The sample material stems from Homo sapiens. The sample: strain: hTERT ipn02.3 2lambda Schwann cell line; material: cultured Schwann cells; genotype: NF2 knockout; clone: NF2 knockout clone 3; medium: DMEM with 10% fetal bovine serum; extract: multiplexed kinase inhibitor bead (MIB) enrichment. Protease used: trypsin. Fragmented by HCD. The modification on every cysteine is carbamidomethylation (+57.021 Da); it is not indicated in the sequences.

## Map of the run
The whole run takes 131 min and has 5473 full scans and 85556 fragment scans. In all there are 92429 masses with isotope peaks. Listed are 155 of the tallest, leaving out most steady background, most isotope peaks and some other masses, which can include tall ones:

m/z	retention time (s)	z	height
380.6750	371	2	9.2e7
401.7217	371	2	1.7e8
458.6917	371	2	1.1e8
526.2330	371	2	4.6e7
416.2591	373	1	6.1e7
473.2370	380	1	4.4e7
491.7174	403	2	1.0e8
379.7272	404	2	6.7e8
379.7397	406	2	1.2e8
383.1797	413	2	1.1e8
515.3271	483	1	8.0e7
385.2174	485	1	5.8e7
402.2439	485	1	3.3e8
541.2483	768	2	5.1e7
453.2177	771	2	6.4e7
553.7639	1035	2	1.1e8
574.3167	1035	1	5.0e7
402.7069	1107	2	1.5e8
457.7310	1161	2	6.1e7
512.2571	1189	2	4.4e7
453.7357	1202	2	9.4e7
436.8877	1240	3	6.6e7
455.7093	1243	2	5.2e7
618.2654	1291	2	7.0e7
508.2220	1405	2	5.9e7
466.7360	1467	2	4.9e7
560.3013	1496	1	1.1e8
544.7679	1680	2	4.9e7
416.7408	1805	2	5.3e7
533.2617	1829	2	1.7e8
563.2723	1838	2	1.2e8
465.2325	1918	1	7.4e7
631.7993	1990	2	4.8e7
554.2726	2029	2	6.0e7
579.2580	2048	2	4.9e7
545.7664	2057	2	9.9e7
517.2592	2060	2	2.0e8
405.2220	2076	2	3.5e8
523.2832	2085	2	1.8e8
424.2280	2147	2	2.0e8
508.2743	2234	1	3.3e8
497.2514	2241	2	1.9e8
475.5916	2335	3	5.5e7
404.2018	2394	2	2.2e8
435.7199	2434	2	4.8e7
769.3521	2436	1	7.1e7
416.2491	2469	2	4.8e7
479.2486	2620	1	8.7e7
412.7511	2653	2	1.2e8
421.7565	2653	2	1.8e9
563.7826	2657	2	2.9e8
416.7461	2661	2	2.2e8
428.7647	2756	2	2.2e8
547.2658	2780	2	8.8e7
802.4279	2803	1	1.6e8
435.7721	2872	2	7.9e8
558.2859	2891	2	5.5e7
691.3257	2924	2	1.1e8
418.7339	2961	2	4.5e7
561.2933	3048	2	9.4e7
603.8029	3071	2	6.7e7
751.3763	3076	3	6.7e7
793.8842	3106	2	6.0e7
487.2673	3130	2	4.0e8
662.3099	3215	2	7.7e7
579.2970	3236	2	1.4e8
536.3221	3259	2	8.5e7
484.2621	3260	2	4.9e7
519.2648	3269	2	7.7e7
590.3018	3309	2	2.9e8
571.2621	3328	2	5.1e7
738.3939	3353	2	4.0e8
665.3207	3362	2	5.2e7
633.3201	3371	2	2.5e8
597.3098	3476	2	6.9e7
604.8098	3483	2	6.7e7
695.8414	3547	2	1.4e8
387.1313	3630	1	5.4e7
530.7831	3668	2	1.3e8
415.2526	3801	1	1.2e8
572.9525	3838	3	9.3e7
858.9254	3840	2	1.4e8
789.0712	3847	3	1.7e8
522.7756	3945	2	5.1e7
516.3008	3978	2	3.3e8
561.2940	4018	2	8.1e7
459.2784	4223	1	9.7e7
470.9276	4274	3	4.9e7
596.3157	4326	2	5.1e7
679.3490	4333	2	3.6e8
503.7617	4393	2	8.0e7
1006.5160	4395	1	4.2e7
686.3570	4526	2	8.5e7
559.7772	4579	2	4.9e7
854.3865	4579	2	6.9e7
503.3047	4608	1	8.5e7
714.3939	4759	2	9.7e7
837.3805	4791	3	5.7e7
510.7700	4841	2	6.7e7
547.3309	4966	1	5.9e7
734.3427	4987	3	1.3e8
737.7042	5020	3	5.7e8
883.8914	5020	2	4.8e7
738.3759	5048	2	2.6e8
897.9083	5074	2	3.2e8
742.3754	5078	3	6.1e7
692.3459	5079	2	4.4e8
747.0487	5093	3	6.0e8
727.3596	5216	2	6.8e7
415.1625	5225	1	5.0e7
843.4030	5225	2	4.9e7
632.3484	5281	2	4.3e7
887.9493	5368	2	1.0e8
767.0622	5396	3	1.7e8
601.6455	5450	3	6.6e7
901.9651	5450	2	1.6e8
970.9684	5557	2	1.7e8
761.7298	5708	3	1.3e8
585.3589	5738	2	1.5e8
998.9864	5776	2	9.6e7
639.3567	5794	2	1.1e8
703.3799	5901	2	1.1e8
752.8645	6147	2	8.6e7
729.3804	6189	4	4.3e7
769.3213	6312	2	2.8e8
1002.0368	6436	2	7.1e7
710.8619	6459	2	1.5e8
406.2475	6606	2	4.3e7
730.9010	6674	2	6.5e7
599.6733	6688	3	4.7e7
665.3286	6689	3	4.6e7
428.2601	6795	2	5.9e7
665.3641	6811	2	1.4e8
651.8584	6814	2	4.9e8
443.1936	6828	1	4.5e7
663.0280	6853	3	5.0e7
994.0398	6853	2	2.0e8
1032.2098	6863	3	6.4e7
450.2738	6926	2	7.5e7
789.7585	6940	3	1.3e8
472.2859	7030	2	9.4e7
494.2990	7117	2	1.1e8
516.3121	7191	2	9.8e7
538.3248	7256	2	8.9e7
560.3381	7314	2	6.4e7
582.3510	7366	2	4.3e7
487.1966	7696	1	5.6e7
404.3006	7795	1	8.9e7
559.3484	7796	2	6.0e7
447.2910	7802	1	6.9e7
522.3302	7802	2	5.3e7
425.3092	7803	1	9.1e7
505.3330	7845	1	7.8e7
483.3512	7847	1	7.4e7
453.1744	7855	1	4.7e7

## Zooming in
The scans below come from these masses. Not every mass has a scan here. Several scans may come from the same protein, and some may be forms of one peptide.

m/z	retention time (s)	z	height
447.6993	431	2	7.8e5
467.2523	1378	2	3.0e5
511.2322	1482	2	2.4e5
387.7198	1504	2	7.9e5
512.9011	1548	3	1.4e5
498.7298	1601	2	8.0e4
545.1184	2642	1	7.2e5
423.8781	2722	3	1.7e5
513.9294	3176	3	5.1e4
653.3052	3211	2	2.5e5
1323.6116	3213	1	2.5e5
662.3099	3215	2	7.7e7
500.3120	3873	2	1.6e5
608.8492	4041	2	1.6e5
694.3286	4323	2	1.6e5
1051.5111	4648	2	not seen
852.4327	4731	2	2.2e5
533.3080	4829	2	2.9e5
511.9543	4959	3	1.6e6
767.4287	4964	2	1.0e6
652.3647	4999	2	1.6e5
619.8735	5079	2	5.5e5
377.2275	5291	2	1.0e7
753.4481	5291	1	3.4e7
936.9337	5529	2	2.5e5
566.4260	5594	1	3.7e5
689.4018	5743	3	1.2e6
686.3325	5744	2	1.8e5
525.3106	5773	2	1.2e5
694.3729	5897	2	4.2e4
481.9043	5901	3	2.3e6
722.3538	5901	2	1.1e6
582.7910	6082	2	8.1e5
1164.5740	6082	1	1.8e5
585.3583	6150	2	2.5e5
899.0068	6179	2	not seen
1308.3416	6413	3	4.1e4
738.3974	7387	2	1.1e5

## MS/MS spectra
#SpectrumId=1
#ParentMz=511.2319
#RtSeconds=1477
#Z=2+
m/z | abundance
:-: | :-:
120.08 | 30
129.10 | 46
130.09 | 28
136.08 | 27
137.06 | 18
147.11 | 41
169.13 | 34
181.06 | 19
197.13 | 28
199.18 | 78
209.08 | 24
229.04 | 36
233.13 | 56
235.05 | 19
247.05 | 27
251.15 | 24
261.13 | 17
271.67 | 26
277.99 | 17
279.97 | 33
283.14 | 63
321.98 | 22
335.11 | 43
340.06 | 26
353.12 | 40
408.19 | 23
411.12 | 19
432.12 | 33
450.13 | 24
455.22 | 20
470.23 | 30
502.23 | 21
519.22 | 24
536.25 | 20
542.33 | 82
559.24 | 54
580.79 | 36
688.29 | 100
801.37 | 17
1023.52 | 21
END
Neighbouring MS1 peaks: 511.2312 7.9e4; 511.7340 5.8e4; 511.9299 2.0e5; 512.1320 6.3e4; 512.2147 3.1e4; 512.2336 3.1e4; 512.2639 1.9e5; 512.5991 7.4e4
Fragment assignments:
147.11,y1+ +K
408.19,y3+ +NM(+15.99)
536.25,y4+ +Q
129.10,y1-H2O+
130.09,y1-NH3+
519.22,y4-NH3+
502.23,prec-H2O++
Candidate peptides: {"QDEIQNM(+15.99)K": "70%"}

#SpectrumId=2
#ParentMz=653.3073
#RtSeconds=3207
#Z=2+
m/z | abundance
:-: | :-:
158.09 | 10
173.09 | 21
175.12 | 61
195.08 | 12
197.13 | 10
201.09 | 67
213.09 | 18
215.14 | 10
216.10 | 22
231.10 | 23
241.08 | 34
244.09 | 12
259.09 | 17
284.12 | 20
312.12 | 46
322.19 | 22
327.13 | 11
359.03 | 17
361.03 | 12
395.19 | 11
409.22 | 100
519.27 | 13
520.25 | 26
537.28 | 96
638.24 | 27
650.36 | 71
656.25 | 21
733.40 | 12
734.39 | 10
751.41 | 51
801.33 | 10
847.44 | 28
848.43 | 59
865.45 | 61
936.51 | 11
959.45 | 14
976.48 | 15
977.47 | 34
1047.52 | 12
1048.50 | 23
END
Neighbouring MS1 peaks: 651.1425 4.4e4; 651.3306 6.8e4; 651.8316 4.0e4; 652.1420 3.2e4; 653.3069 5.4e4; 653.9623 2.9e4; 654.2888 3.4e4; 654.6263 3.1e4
Fragment assignments:
175.12,y1+ +R
322.19,y2+ +F
409.22,y3+ +S
537.28,y4+ +Q
650.36,y5+ +L
751.41,y6+ +T
865.45,y7+ +N
976.48,y8+ +E(-18.01)
1047.52,y9+ +A
259.09,b2+ +EE
656.25,b6+
158.09,y1-NH3+
519.27,y4-H2O+
520.25,y4-NH3+
733.40,y6-H2O+
847.44,y7-H2O+
848.43,y7-NH3+
959.45,y8-NH3+
241.08,b2-H2O+
312.12,b3-H2O+
638.24,b6-H2O+
231.10,a2+
173.09,int. EA-CO
197.13,int. TL-H2O
201.09,int. EA
215.14,int. TL
216.10,int. NT
327.13,int. E(-18.01)NT
Candidate peptides: {"EEAE(-18.01)NTLQSFR": "90%"}

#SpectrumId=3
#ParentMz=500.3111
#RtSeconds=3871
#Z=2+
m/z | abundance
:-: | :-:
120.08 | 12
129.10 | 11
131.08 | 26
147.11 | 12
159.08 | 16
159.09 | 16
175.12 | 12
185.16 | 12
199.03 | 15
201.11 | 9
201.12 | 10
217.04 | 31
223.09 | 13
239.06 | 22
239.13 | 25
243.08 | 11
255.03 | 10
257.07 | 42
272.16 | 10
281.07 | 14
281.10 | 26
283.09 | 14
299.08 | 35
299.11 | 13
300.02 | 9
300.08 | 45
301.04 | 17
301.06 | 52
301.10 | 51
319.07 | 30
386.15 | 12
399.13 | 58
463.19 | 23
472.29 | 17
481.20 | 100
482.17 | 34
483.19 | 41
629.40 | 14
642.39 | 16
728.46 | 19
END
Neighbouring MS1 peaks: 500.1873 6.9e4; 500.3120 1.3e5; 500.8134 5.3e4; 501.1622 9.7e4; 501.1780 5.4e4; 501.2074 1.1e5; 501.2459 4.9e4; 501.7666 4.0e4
Fragment assignments:
147.11,y1+ +K
629.40,y5+
728.46,y6+ +V
159.08,b2+ +SA
272.16,b3+ +L
129.10,y1-H2O+
131.08,a2+
Candidate peptides: {"SALVQQLIK": "70%"}

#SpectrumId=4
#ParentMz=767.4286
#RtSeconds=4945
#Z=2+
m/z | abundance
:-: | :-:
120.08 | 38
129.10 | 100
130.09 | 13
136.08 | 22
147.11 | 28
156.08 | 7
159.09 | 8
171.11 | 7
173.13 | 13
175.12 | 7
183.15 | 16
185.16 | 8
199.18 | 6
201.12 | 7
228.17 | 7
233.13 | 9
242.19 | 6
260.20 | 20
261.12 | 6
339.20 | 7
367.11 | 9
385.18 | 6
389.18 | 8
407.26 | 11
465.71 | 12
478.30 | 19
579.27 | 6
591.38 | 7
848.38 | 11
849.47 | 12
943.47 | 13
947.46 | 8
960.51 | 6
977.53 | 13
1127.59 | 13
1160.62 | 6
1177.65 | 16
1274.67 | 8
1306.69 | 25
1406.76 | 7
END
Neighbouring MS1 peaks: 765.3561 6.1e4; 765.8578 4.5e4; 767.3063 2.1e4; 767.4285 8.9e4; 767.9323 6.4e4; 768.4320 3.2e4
Fragment assignments:
147.11,y1+ +K
260.20,y2+ +L
407.26,y3+ +F
478.30,y4+ +A
591.38,y5+ +I
849.47,y7+ +EE
977.53,y8+ +Q
1177.65,y10+ +SL
1306.69,y11+ +E
228.17,b2+ +KV
943.47,b8+
1127.59,b10+ +IA
1274.67,b11+ +F
129.10,y1-H2O+
130.09,y1-NH3+
242.19,y2-H2O+
960.51,y8-NH3+
1160.62,y10-NH3+
339.20,b3-H2O+
173.13,int. SL-CO
201.12,int. SL
120.08,immonium F
Candidate peptides: {"KVESLQEEIAFLK": "99%"}

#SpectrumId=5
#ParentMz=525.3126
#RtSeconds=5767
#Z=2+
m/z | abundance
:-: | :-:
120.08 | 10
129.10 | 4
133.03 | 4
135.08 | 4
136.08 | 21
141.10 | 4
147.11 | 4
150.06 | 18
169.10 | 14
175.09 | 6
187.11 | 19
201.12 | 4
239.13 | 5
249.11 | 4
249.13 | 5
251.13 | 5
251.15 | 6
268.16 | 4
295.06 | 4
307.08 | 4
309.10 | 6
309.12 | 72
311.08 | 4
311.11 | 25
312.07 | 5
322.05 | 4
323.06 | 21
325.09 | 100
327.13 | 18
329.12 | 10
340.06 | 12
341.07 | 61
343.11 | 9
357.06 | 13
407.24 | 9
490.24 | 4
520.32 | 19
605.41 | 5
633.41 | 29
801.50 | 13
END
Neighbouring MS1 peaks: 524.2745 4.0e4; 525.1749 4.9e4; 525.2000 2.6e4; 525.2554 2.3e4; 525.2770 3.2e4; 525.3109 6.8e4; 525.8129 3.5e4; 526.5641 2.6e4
Fragment assignments:
150.06,y1+ +M
249.13,y2+ +V
251.15,b2+ +HL
407.24,b4+ +GV
520.32,b5+ +I
633.41,b6+ +L
801.50,b8+ +PA
605.41,a6+
Candidate peptides: {"HLGVILPAVM": "99%"}

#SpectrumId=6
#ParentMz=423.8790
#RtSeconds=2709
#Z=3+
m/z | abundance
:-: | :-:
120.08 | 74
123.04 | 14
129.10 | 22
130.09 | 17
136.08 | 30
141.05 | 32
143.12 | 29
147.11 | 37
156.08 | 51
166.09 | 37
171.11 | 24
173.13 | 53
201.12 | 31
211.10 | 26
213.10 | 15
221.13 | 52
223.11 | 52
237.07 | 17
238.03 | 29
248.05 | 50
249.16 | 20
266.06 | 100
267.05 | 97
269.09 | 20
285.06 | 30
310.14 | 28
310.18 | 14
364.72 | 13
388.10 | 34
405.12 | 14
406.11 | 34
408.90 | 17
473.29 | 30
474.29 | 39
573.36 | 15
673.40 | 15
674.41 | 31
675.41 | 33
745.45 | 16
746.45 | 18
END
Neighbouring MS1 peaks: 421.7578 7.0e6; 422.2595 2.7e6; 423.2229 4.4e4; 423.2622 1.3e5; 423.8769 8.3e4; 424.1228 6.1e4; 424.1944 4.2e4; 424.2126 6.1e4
Fragment assignments: no assignments
Candidate peptides: unknown

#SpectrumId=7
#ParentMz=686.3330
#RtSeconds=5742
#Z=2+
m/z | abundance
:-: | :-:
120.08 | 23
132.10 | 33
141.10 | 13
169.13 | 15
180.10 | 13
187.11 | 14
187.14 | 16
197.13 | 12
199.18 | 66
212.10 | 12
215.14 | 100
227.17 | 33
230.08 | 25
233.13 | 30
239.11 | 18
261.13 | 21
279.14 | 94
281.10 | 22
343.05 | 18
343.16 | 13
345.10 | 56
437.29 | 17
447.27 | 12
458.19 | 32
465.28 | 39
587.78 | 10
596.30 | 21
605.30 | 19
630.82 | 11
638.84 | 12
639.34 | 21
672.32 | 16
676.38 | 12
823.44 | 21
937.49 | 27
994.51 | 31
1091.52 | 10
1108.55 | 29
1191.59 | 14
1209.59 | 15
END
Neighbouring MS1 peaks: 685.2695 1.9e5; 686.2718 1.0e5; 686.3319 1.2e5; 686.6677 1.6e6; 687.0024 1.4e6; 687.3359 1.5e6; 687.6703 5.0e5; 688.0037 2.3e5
Fragment assignments:
120.08,immonium F
Candidate peptides: {"LGVFSEMEANFK": "60%"}

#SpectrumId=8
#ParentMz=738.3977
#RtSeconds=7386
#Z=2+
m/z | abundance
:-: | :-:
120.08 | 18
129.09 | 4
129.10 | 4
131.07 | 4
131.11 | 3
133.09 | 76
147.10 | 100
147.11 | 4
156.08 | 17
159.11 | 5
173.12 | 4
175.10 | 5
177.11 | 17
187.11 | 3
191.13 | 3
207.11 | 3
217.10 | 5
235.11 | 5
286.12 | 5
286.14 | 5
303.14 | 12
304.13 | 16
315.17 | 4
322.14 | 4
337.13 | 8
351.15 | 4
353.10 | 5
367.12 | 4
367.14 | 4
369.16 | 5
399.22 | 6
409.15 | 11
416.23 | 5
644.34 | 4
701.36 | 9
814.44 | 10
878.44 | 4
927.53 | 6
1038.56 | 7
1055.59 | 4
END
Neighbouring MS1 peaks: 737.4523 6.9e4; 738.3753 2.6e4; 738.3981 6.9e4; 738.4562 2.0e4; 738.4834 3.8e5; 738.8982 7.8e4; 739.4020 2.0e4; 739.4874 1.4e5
Fragment assignments:
156.08,y1+ +H
303.14,y2+ +F
416.23,y3+ +L
644.34,y5+ +DL
701.36,y6+ +G
814.44,y7+ +L
927.53,y8+ +L
1055.59,y9+ +Q
235.11,b2+ +FS
322.14,b3+ +S
1038.56,y9-NH3+
217.10,b2-H2O+
304.13,b3-H2O+
207.11,a2+
286.14,int. LGD
315.17,int. SVQ
399.22,int. LLGD
120.08,immonium F
Candidate peptides: {"FSSVQLLGDLLFH": "99%"}

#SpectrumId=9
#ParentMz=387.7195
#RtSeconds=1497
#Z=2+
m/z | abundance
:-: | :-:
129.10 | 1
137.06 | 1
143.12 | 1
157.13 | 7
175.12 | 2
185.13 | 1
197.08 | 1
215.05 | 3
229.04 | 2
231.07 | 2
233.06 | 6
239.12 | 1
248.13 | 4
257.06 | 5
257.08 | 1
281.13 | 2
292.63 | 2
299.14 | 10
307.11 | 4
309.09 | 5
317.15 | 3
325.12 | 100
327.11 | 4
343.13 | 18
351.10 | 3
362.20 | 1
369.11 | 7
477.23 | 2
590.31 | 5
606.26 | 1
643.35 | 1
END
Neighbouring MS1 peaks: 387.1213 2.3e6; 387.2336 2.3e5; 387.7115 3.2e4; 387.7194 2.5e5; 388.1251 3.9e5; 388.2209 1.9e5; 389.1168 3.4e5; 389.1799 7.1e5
Fragment assignments:
362.20,y3+ +NTK
477.23,y4+ +D
590.31,y5+ +L
185.13,b2+ +AL
129.10,y1-H2O+
157.13,a2+
Candidate peptides: {"ALLDNTK": "90%"}

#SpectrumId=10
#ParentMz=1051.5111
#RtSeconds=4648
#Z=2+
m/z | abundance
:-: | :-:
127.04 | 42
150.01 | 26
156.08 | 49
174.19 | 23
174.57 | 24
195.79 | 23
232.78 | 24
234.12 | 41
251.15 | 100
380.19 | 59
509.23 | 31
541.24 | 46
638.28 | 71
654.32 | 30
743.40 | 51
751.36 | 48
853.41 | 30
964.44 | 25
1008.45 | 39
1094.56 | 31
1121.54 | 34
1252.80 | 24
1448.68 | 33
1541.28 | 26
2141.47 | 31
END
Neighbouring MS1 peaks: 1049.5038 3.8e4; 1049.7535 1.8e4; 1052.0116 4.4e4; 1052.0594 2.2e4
Fragment assignments:
156.08,y1+ +H
541.24,y4+ +QEQ
654.32,y5+ +I
853.41,y7+ +AQ
1094.56,y9+ +LQ
251.15,b2+ +LH
380.19,b3+ +E
509.23,b4+ +E
638.28,b5+ +E
751.36,b6+ +I
1008.45,b8+ +QE
1121.54,b9+ +L
1448.68,b12+ +QAQ
964.44,y8-NH3+
Candidate peptides: {"LHEEEIQELQAQIQEQH": "99%"}

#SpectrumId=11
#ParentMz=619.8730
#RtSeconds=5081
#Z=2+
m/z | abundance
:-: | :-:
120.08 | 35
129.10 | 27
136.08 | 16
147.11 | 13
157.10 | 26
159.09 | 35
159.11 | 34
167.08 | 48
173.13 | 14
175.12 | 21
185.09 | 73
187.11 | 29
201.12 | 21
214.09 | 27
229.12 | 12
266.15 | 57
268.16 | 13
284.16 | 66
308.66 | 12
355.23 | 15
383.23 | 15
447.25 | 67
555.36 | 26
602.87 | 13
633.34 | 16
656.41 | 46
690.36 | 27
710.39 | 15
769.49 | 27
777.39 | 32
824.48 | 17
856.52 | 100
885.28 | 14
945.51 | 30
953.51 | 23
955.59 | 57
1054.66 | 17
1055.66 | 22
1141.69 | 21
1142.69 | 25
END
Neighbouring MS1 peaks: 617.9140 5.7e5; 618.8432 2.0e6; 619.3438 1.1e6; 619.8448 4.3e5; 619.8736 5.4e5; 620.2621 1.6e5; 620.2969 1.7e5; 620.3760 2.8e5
Fragment assignments:
175.12,y1+ +R
555.36,y5+
656.41,y6+ +T
769.49,y7+ +I
856.52,y8+ +S
955.59,y9+ +V
1054.66,y10+ +V
1141.69,y11+ +S
185.09,b2+ +PS
284.16,b3+ +V
383.23,b4+ +V
167.08,b2-H2O+
266.15,b3-H2O+
157.10,a2+
355.23,a4+
159.11,int. SV-CO
173.13,int. SI-CO
187.11,int. SV
201.12,int. SI
268.16,int. GPL
1055.66,y10+ isotope
1142.69,y11+ isotope
Candidate peptides: {"PSVVSITGPLIR": "99%"}

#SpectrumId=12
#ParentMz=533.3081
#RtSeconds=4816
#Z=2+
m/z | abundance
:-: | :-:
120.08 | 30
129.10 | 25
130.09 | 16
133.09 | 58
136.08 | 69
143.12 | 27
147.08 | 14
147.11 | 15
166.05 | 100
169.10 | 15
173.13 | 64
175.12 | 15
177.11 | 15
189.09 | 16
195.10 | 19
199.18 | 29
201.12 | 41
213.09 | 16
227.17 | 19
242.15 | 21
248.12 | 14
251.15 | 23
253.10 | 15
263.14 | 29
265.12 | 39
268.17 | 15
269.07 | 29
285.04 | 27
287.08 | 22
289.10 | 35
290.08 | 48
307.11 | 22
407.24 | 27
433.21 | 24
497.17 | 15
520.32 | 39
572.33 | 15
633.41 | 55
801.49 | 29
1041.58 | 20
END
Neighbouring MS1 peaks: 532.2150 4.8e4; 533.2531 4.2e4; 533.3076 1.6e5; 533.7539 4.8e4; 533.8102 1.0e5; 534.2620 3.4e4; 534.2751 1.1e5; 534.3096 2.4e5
Compared with scan 5, this peptide measures about 15.99 Da heavier. Shared peaks include that scan's b2+, b4+, b5+, b6+ and b8+. Shifted by that mass: scan 5's y1+ to 166.05, y2+ to 265.12.
Fragment assignments:
166.05,y1+ +M(+15.99)
265.12,y2+ +V
433.21,y4+ +PA
251.15,b2+ +HL
407.24,b4+ +GV
520.32,b5+ +I
633.41,b6+ +L
801.49,b8+ +PA
201.12,y2-CH4SO+
268.17,int. PAV
Candidate peptides: {"HLGVILPAVM(+15.99)": "99%"}

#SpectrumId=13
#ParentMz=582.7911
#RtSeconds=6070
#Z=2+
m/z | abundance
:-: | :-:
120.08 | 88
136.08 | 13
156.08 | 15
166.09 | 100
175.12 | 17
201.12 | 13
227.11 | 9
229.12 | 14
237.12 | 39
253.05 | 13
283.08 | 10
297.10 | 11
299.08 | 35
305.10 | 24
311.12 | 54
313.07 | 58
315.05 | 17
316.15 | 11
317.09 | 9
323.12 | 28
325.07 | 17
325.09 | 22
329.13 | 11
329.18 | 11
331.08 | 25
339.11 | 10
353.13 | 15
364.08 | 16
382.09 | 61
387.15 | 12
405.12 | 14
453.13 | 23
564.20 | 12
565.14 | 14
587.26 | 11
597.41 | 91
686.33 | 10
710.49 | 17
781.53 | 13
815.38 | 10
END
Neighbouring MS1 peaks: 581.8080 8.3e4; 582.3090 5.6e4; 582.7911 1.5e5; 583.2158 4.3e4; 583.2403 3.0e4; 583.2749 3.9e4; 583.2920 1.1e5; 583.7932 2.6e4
Fragment assignments:
166.09,y1+ +F
237.12,y2+ +A
229.12,b2+ +VE
316.15,b3+ +S
686.33,b6+ +LQE
815.38,b7+ +E
201.12,a2+
329.18,int. SLQ
387.15,int. QEE
120.08,immonium F
Candidate peptides: {"VESLQEEIAF": "99%"}

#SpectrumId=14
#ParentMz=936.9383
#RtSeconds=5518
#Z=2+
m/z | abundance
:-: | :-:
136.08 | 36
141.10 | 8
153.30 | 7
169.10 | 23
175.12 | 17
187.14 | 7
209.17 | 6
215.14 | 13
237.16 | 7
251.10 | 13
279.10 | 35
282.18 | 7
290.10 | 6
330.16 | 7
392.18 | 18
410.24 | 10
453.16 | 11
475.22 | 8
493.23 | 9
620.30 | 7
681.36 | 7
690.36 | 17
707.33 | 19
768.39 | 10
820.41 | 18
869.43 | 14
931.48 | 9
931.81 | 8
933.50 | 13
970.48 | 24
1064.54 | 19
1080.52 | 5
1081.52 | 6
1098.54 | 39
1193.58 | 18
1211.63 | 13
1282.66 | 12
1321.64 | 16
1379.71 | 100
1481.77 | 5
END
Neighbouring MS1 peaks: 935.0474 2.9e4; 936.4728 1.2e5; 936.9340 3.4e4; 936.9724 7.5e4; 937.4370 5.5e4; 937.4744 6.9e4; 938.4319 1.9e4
Fragment assignments:
175.12,y1+ +R
620.30,y6+
707.33,y7+ +S
820.41,y8+ +L
933.50,y9+ +I
1064.54,y10+ +M
1193.58,y11+ +E
1321.64,y12+ +Q
251.10,b2+ +YS
453.16,b4+ +SD
290.10,int. SSD
136.08,immonium Y
Candidate peptides: {"YSSDVQEMILSSATADR": "99%"}

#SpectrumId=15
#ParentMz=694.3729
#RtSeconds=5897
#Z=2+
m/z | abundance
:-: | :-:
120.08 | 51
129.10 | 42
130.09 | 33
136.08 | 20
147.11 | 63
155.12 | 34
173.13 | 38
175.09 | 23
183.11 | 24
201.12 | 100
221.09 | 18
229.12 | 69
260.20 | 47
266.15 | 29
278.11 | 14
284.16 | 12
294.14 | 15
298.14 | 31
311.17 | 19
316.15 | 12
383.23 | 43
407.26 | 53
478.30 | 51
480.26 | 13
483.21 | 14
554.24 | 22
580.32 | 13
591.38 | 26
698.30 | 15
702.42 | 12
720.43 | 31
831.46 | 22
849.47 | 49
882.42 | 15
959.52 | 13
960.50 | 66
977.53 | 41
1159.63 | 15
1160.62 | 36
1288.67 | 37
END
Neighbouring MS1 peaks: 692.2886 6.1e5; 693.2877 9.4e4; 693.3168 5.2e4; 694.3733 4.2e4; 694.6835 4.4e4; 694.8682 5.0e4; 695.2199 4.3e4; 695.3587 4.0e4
Relative to scan 4, the neutral mass is about 146.11 Da lighter. Recurring here: scan 4's y1+, y2+, y3+, y4+, y5+, y7+ and y8+.
Fragment assignments:
147.11,y1+ +K
260.20,y2+ +L
407.26,y3+ +F
478.30,y4+ +A
591.38,y5+ +I
720.43,y6+ +E
849.47,y7+ +E
977.53,y8+ +Q
1159.63,y10+ +S(-18.01)L
580.32,y10++
1288.67,y11+ +E
229.12,b2+ +VE
298.14,b3+ +S(-18.01)
129.10,y1-H2O+
130.09,y1-NH3+
702.42,y6-H2O+
831.46,y7-H2O+
959.52,y8-H2O+
960.50,y8-NH3+
480.26,y8-H2O++
201.12,a2+
155.12,int. S(-18.01)L-CO
183.11,int. S(-18.01)L
311.17,int. S(-18.01)LQ
120.08,immonium F
Candidate peptides: {"VES(-18.01)LQEEIAFLK": "50%"}

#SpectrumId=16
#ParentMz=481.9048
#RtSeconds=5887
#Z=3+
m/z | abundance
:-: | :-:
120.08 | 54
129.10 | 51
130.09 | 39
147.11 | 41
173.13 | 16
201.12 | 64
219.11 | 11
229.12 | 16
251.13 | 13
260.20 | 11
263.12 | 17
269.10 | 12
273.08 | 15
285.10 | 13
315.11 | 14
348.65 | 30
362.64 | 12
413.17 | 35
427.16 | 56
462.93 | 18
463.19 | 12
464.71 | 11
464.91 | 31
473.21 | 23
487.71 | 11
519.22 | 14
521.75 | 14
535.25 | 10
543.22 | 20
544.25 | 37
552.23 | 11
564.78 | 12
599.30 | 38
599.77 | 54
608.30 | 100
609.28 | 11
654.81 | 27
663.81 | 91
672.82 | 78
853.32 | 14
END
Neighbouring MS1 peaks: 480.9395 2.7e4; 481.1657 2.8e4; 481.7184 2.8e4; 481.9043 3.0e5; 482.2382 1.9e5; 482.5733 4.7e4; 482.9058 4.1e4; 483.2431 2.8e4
Relative to scan 4, this peptide measures about 90.15 Da lighter. Recurring here: that scan's y1+ and y2+. Moved by the same mass: scan 4's b8+ to 853.32 (b7+ here).
Fragment assignments:
147.11,y1+ +K
260.20,y2+ +L
564.78,y9++
608.30,y10++ +S
672.82,y11++ +E
229.12,b2+ +VE
853.32,b7+
129.10,y1-H2O+
130.09,y1-NH3+
599.30,y10-H2O++
663.81,y11-H2O++
201.12,a2+
219.11,int. AF
120.08,immonium F
Candidate peptides: {"VESLQEEIAFLK with a calcium ion in place of two protons (+37.947 Da); the site is not settled": "90%"}

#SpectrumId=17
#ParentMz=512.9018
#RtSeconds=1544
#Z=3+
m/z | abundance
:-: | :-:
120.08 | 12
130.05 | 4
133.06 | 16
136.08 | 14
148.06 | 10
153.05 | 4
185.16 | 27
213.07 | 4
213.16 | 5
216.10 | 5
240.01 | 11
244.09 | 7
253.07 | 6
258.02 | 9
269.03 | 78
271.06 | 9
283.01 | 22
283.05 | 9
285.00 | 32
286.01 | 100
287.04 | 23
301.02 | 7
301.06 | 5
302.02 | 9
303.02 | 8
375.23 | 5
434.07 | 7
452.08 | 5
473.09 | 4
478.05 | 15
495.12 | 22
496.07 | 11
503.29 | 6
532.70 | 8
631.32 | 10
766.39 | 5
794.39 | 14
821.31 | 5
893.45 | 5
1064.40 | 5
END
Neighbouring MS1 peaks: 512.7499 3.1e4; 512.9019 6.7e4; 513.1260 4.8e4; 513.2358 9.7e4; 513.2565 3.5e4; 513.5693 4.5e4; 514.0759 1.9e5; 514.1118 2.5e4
Fragment assignments:
148.06,y1+ +E
213.16,b2+ +VI
130.05,y1-H2O+
185.16,a2+
Candidate peptides: {"VINETSQHHDDLE": "45%"}

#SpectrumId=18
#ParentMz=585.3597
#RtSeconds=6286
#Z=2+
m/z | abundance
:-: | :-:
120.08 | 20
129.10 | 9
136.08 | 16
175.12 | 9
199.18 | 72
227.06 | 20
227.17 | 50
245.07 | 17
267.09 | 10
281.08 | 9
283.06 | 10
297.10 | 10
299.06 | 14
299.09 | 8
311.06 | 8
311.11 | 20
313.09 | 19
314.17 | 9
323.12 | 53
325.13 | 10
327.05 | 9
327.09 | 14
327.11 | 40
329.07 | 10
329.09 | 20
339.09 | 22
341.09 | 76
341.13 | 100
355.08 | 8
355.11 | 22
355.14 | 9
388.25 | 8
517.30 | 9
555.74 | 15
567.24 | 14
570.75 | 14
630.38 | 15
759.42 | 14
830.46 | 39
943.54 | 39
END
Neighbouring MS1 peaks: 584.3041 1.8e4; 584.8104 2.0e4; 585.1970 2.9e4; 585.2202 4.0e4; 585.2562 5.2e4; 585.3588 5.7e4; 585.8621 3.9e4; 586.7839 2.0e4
Fragment assignments:
388.25,y3+ +QLK
517.30,y4+ +E
630.38,y5+ +L
759.42,y6+ +E
830.46,y7+ +A
943.54,y8+ +L
227.17,b2+ +IL
129.10,y1-H2O+
199.18,a2+
314.17,int. LAE
Candidate peptides: {"ILLAELEQLK": "99%"}

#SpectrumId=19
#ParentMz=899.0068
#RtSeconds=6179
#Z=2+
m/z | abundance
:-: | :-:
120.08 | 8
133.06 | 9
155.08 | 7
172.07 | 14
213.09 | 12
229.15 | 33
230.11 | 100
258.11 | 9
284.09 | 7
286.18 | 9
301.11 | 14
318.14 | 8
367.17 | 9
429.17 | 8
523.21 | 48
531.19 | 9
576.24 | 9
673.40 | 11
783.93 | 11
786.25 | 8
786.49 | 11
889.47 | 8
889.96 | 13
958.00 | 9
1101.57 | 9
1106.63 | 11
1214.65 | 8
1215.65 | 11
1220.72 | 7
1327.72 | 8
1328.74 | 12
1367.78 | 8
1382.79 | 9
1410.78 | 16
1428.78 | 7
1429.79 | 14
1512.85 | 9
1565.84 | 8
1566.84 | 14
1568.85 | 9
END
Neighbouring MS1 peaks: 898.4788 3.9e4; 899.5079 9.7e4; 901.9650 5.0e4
Fragment assignments:
229.15,y2+ +PL
286.18,y3+ +G
1410.78,b14+
1568.85,b16+ +TG
1220.72,y12-H2O+
1565.84,y16-NH3+
1382.79,a14+
1566.84,y16-NH3+ isotope
Candidate peptides: {"LTSADALRPSVVSITGPL": "55%"}

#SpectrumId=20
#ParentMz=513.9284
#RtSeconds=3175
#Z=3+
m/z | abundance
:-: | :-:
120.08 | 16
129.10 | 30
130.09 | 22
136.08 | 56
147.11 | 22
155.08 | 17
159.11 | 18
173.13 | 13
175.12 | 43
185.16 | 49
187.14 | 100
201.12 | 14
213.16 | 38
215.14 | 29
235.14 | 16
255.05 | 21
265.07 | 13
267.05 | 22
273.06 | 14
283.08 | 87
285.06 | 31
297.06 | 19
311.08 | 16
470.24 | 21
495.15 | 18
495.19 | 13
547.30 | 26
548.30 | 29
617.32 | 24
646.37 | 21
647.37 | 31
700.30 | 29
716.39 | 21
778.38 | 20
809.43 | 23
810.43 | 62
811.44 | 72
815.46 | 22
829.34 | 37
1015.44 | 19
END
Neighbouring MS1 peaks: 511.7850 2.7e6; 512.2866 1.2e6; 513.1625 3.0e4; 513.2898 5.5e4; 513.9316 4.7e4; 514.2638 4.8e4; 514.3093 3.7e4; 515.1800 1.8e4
Fragment assignments:
175.12,y1+ +R
470.24,y4+ +TGH
700.30,y6+ +DD
829.34,y7+ +E
1015.44,y9+ +SV
Candidate peptides: {"QAVILSVEDDTGHR": "85%"}

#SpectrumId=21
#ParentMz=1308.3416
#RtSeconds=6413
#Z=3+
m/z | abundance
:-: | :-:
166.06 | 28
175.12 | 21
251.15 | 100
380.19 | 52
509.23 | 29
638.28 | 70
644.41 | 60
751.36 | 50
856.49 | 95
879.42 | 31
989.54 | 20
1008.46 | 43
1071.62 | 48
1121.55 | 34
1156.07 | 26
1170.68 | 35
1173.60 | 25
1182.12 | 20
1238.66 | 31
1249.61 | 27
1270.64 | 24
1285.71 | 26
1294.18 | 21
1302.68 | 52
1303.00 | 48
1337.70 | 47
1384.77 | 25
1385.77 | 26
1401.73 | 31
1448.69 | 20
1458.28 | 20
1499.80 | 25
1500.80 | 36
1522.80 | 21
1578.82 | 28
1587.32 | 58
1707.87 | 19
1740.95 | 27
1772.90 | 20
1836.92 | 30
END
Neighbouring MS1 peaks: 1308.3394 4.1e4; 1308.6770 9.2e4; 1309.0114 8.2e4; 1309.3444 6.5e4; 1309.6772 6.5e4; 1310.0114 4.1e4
Relative to scan 10, this peptide measures about 1821.00 Da heavier. The peaks in common include that scan's b2+, b3+, b4+, b5+, b6+, b8+, b9+ and b12+.
Fragment assignments:
175.12,y1+ +R
644.41,y6+
856.49,y8+ +PD
1071.62,y10+ +SK
1170.68,y11+ +V
1285.71,y12+ +D
1384.77,y13+ +V
1499.80,y14+ +D
1740.95,y16+ +QI
1337.70,y24++
1401.73,y25++ +Q
1458.28,y26++ +L
1522.80,y27++ +E
1836.92,y32++
1270.64,y33+++ +H
251.15,b2+ +LH
380.19,b3+ +E
509.23,b4+ +E
638.28,b5+ +E
751.36,b6+ +I
879.42,b7+ +Q
1008.46,b8+ +E
1121.55,b9+ +L
1249.61,b10+ +Q
1448.69,b12+ +AQ
1156.07,b19++
1385.77,y13+ isotope
1500.80,y14+ isotope
Candidate peptides: {"LHEEEIQELQAQIQEQHVQIDVDVSKPDLTAALR": "99%"}

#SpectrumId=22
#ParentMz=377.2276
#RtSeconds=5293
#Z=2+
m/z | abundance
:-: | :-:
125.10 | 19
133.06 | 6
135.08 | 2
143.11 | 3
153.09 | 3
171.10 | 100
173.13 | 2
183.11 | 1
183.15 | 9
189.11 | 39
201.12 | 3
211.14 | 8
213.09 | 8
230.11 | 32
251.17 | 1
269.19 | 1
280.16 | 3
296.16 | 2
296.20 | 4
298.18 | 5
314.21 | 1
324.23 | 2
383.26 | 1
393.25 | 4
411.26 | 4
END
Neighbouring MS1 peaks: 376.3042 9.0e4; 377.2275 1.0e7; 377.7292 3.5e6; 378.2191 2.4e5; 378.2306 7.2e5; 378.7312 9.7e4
Fragment assignments:
133.06,y1+ +N
230.11,y2+ +P
201.12,b2+ +IS
314.21,b3+ +L
411.26,b4+ +P
213.09,y2-NH3+
183.11,b2-H2O+
296.20,b3-H2O+
393.25,b4-H2O+
173.13,a2+
383.26,a4+
280.16,int. SLP-H2O
298.18,int. SLP
324.23,int. LPL
Candidate peptides: {"ISLPLPN": "95%"}

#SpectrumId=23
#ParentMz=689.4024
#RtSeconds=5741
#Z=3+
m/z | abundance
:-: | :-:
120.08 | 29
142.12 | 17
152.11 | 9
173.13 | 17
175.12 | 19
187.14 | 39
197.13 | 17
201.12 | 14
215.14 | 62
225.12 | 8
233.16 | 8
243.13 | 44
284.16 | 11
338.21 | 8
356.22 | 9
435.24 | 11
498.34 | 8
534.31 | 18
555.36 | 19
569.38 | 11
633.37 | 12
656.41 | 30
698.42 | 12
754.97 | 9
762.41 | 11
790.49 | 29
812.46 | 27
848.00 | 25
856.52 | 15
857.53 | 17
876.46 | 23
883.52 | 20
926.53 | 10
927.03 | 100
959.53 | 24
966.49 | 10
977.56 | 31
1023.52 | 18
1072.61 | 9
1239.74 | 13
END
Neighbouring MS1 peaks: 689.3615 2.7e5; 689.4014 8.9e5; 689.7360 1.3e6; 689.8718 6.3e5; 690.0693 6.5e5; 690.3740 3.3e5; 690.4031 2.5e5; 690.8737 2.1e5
Against scan 11, the neutral mass is about 827.45 Da heavier. The peaks in common include that scan's y1+, y5+, y6+ and y8+.
Fragment assignments:
175.12,y1+ +R
498.34,y4+ +PLI
555.36,y5+ +G
656.41,y6+ +T
856.52,y8+ +SI
926.53,y18++
215.14,b2+ +LT
197.13,b2-H2O+
284.16,b3-H2O+
187.14,a2+
Candidate peptides: {"LTSADALRPSVVSITGPLIR": "90%"}

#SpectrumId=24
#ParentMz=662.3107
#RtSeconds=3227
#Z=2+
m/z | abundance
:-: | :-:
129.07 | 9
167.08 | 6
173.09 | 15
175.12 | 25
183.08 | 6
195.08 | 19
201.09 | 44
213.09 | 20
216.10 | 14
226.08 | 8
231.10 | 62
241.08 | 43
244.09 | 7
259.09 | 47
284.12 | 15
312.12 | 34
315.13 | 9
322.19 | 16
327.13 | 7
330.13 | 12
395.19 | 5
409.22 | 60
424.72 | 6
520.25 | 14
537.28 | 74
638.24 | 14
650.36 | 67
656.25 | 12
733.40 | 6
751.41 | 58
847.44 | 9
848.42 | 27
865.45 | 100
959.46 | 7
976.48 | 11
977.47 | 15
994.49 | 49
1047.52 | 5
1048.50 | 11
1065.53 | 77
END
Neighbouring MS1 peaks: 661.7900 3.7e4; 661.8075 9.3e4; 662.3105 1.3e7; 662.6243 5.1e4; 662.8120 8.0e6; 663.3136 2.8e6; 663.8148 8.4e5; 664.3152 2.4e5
Compared with scan 2, this peptide measures about 18.01 Da heavier. Recurring here: scan 2's b2+, y1+, y2+, y3+, y4+, y5+, y6+ and y7+. Moved by the same mass: that scan's y8+ to 994.49, y9+ to 1065.53.
Fragment assignments:
175.12,y1+ +R
322.19,y2+ +F
409.22,y3+ +S
537.28,y4+ +Q
650.36,y5+ +L
751.41,y6+ +T
865.45,y7+ +N
994.49,y8+ +E
1065.53,y9+ +A
259.09,b2+ +EE
330.13,b3+ +A
520.25,y4-NH3+
733.40,y6-H2O+
847.44,y7-H2O+
848.42,y7-NH3+
424.72,y7-NH3++
976.48,y8-H2O+
977.47,y8-NH3+
1047.52,y9-H2O+
1048.50,y9-NH3+
241.08,b2-H2O+
312.12,b3-H2O+
656.25,b6-H2O+
231.10,a2+
173.09,int. EA-CO
183.08,int. EA-H2O
201.09,int. EA
216.10,int. NT
226.08,int. EN-H2O
244.09,int. EN
315.13,int. AEN
Candidate peptides: {"EEAENTLQSFR": "99%"}

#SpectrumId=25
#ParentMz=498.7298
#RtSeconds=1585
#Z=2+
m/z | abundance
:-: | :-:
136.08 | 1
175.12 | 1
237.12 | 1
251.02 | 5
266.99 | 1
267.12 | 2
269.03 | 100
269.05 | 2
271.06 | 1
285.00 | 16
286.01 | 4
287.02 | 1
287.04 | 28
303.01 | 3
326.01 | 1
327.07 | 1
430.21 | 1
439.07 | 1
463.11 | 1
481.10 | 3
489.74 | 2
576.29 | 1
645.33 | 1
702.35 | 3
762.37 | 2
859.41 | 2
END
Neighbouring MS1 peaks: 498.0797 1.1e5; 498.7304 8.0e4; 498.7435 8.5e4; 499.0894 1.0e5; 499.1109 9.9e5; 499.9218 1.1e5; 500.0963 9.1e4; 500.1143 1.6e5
Fragment assignments:
175.12,y1+ +R
645.33,y7+
702.35,y8+ +G
267.12,a2+
Candidate peptides: {"M(+15.99)FGGPGTASR": "70%"}

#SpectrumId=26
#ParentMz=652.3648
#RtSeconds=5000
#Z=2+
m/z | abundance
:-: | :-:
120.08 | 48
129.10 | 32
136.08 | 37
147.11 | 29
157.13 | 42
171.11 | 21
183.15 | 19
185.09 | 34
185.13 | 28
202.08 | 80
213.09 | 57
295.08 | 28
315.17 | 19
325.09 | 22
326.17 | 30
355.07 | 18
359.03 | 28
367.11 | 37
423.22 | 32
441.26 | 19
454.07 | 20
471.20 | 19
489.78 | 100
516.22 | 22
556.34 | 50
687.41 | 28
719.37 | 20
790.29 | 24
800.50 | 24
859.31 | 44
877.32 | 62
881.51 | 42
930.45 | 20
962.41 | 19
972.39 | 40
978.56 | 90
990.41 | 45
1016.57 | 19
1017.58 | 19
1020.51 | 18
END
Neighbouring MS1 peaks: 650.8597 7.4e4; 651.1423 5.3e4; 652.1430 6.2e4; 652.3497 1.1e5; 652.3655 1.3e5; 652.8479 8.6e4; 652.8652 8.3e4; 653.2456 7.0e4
Fragment assignments:
147.11,y1+ +K
556.34,y5+
881.51,y8+ +PLD
441.26,y8++
978.56,y9+ +P
489.78,y9++
213.09,b2+ +DP
326.17,b3+ +L
423.22,b4+ +P
129.10,y1-H2O+
185.09,a2+
Candidate peptides: {"DPLPPLDPQAIK": "85%"}

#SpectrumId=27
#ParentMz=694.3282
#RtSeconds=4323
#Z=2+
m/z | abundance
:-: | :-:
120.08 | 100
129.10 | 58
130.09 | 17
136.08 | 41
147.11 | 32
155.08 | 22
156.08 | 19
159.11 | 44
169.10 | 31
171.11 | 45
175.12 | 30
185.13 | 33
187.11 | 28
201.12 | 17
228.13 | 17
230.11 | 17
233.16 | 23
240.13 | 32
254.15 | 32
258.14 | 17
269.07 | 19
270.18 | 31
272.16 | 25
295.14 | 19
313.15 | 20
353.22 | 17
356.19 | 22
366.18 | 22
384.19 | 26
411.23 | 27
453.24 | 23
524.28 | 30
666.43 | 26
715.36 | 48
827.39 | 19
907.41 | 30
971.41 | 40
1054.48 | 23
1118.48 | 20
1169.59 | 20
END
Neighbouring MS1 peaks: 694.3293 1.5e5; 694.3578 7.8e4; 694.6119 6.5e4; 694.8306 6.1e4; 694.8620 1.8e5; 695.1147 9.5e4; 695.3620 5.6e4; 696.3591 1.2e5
Fragment assignments:
147.11,y1+ +K
971.41,y8+
1118.48,y9+ +F
171.11,b2+ +LG
270.18,b3+ +V
129.10,y1-H2O+
130.09,y1-NH3+
907.41,y8-CH4SO+
1054.48,y9-CH4SO+
120.08,immonium F
Candidate peptides: {"LGVFSEM(+15.99)EANFK": "90%"}

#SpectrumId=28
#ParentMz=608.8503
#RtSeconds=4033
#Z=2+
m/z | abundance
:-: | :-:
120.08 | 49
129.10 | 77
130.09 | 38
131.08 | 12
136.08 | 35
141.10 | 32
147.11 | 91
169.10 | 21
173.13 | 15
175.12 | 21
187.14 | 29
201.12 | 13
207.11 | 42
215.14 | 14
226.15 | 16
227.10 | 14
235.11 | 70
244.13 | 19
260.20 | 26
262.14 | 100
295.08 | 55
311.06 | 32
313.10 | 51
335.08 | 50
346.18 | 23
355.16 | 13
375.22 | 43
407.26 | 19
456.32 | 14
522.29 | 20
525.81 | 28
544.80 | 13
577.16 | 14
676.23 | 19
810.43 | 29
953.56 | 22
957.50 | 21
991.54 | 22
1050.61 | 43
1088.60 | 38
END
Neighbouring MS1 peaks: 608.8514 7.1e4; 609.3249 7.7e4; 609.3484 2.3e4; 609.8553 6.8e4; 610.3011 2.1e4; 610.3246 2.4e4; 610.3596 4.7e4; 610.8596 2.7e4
Fragment assignments:
147.11,y1+ +K
260.20,y2+ +L
407.26,y3+ +F
522.29,y4+ +D
991.54,y8+
1088.60,y9+ +P
544.80,y9++
226.15,b2+ +KP
810.43,b7+
957.50,b8+ +F
129.10,y1-H2O+
130.09,y1-NH3+
355.16,int. PEQ
120.08,immonium F
Candidate peptides: {"KPEQIVDFLK": "99%"}

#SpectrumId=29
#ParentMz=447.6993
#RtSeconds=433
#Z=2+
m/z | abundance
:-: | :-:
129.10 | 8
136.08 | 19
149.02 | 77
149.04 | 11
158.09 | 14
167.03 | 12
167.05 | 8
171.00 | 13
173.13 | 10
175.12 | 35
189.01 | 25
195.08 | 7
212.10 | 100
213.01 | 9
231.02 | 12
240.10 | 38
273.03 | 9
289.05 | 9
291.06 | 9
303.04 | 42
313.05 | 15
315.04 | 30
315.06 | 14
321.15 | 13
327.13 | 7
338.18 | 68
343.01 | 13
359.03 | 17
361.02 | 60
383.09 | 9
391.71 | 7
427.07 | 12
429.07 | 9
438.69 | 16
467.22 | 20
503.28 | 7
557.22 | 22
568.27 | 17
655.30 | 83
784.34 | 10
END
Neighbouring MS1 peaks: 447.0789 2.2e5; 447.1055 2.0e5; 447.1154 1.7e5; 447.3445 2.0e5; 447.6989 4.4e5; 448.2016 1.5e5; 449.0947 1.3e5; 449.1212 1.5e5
Fragment assignments:
175.12,y1+ +R
338.18,y2+ +Y
467.22,y3+ +E
568.27,y4+ +T
655.30,y5+ +S
240.10,b2+ +QE(-18.01)
327.13,b3+ +S
557.22,b5+ +TE
158.09,y1-NH3+
321.15,y2-NH3+
212.10,a2+
438.69,prec-H2O++
136.08,immonium Y
Candidate peptides: {"QE(-18.01)STEYR": "55%"}

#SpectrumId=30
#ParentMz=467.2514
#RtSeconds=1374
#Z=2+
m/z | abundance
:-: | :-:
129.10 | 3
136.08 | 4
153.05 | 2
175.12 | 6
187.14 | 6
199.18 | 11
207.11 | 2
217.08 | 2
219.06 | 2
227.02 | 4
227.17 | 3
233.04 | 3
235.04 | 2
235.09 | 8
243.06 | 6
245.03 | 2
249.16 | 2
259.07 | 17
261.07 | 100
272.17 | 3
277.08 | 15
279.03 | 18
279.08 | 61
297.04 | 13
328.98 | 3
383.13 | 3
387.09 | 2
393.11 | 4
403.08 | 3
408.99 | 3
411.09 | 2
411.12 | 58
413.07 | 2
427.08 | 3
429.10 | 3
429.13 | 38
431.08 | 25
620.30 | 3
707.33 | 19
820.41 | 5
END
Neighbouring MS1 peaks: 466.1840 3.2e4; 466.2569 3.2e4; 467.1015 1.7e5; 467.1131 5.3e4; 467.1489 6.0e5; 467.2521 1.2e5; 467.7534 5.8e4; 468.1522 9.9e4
Compared with scan 14, the neutral mass is about 939.37 Da lighter. Recurring here: that scan's y1+, y6+, y7+ and y8+.
Fragment assignments:
175.12,y1+ +R
620.30,y6+
707.33,y7+ +S
820.41,y8+ +L
227.17,b2+ +IL
199.18,a2+
Candidate peptides: {"ILSSATADR": "65%"}

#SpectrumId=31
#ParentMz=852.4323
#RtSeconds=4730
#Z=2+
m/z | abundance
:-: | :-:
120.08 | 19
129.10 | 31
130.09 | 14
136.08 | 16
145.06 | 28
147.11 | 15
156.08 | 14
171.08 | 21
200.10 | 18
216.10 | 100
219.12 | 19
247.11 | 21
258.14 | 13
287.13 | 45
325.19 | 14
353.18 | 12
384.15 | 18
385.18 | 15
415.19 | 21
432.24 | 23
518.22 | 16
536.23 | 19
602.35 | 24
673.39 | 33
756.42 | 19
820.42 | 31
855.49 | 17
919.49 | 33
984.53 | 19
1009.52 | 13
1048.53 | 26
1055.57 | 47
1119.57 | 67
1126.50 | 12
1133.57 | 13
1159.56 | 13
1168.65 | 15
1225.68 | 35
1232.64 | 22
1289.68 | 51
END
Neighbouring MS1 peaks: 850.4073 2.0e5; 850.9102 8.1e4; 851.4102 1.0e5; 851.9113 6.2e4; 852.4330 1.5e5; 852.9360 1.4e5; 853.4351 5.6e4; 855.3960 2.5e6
Fragment assignments:
147.11,y1+ +K
432.24,y4+ +GVE
602.35,y6+ +GL
673.39,y7+ +A
820.42,y8+ +M(+15.99)
919.49,y9+ +V
1048.53,y10+ +E
1119.57,y11+ +A
1232.64,y12+ +L
1289.68,y13+ +G
145.06,b2+ +SG
216.10,b3+ +A
287.13,b4+ +A
415.19,b5+ +Q
129.10,y1-H2O+
130.09,y1-NH3+
258.14,y2-H2O+
756.42,y8-CH4SO+
855.49,y9-CH4SO+
984.53,y10-CH4SO+
1055.57,y11-CH4SO+
1168.65,y12-CH4SO+
1225.68,y13-CH4SO+
200.10,int. AQ
219.12,int. VM(+15.99)-CO
247.11,int. VM(+15.99)
Candidate peptides: {"SGAAQGLAEVM(+15.99)AGLGVEK": "99%"}

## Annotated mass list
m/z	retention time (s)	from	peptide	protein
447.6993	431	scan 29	QE(-18.01)STEYR (uncertain)	VIM, if the peptide is right
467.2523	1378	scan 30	ILSSATADR (uncertain)	GCN1, if the peptide is right
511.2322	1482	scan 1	QDEIQNM(+15.99)K (uncertain)	VIM, if the peptide is right
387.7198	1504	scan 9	ALLDNTK	GCN1
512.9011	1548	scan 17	VINETSQHHDDLE (only a guess)	VIM, if the peptide is right
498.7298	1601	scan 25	M(+15.99)FGGPGTASR (uncertain)	VIM, if the peptide is right
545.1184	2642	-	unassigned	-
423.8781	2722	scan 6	unassigned	-
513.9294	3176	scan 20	QAVILSVEDDTGHR	GCN1
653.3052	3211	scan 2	EEAE(-18.01)NTLQSFR	VIM
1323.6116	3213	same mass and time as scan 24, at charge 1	EEAENTLQSFR	VIM
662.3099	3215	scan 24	EEAENTLQSFR	VIM
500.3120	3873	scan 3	SALVQQLIK (uncertain)	PPP6R3, if the peptide is right
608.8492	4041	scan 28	KPEQIVDFLK	PPP6R3
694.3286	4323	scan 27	LGVFSEM(+15.99)EANFK	FIBP
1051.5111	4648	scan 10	LHEEEIQELQAQIQEQH	VIM
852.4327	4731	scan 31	SGAAQGLAEVM(+15.99)AGLGVEK	GCN1
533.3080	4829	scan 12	HLGVILPAVM(+15.99)	GCN1
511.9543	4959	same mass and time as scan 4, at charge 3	KVESLQEEIAFLK	VIM
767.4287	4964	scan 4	KVESLQEEIAFLK	VIM
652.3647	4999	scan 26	DPLPPLDPQAIK	GCN1
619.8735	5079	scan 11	PSVVSITGPLIR	GCN1
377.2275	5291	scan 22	ISLPLPN	VIM (or a close relative)
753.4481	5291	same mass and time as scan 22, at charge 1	ISLPLPN	VIM (or a close relative)
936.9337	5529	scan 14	YSSDVQEMILSSATADR	GCN1
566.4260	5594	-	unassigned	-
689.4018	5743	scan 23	LTSADALRPSVVSITGPLIR	GCN1
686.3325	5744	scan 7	LGVFSEMEANFK (uncertain)	FIBP, if the peptide is right
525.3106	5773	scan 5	HLGVILPAVM	GCN1
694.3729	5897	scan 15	VES(-18.01)LQEEIAFLK (uncertain)	VIM, if the peptide is right
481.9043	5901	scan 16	VESLQEEIAFLK plus a calcium ion in place of two protons (+37.947 Da), site not determined	VIM
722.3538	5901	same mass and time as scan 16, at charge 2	VESLQEEIAFLK, carrying a calcium ion in place of two protons (+37.947 Da) at an undetermined site	VIM
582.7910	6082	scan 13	VESLQEEIAF	VIM
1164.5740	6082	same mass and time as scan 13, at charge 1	VESLQEEIAF	VIM
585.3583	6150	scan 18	ILLAELEQLK	VIM
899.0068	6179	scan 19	LTSADALRPSVVSITGPL (uncertain)	GCN1, if the peptide is right
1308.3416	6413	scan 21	LHEEEIQELQAQIQEQHVQIDVDVSKPDLTAALR	VIM
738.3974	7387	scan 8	FSSVQLLGDLLFH	GCN1

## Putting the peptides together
- Scans 2, 4, 10, 13, 16, 18, 21, 22 and 24: 8 peptides of Vimentin (VIM, P08670). These scans cover residues 130-139, 197-207, 223-235, 237-270 and 411-417 of its 466 residues. 1 of the peptides could also come from a close relative. Scans 1, 15, 17, 25 and 29 may belong here too.
- Scans 5, 8, 9, 11, 12, 14, 20, 23, 26 and 31: 9 peptides of Stalled ribosome sensor GCN1 (GCN1, Q92616). These scans cover residues 1714-1731, 1833-1845, 2108-2117, 2137-2150, 2293-2312, 2505-2521, 2580-2591 and 2596-2602 of its 2671 residues. Scans 19 and 30 may belong here too.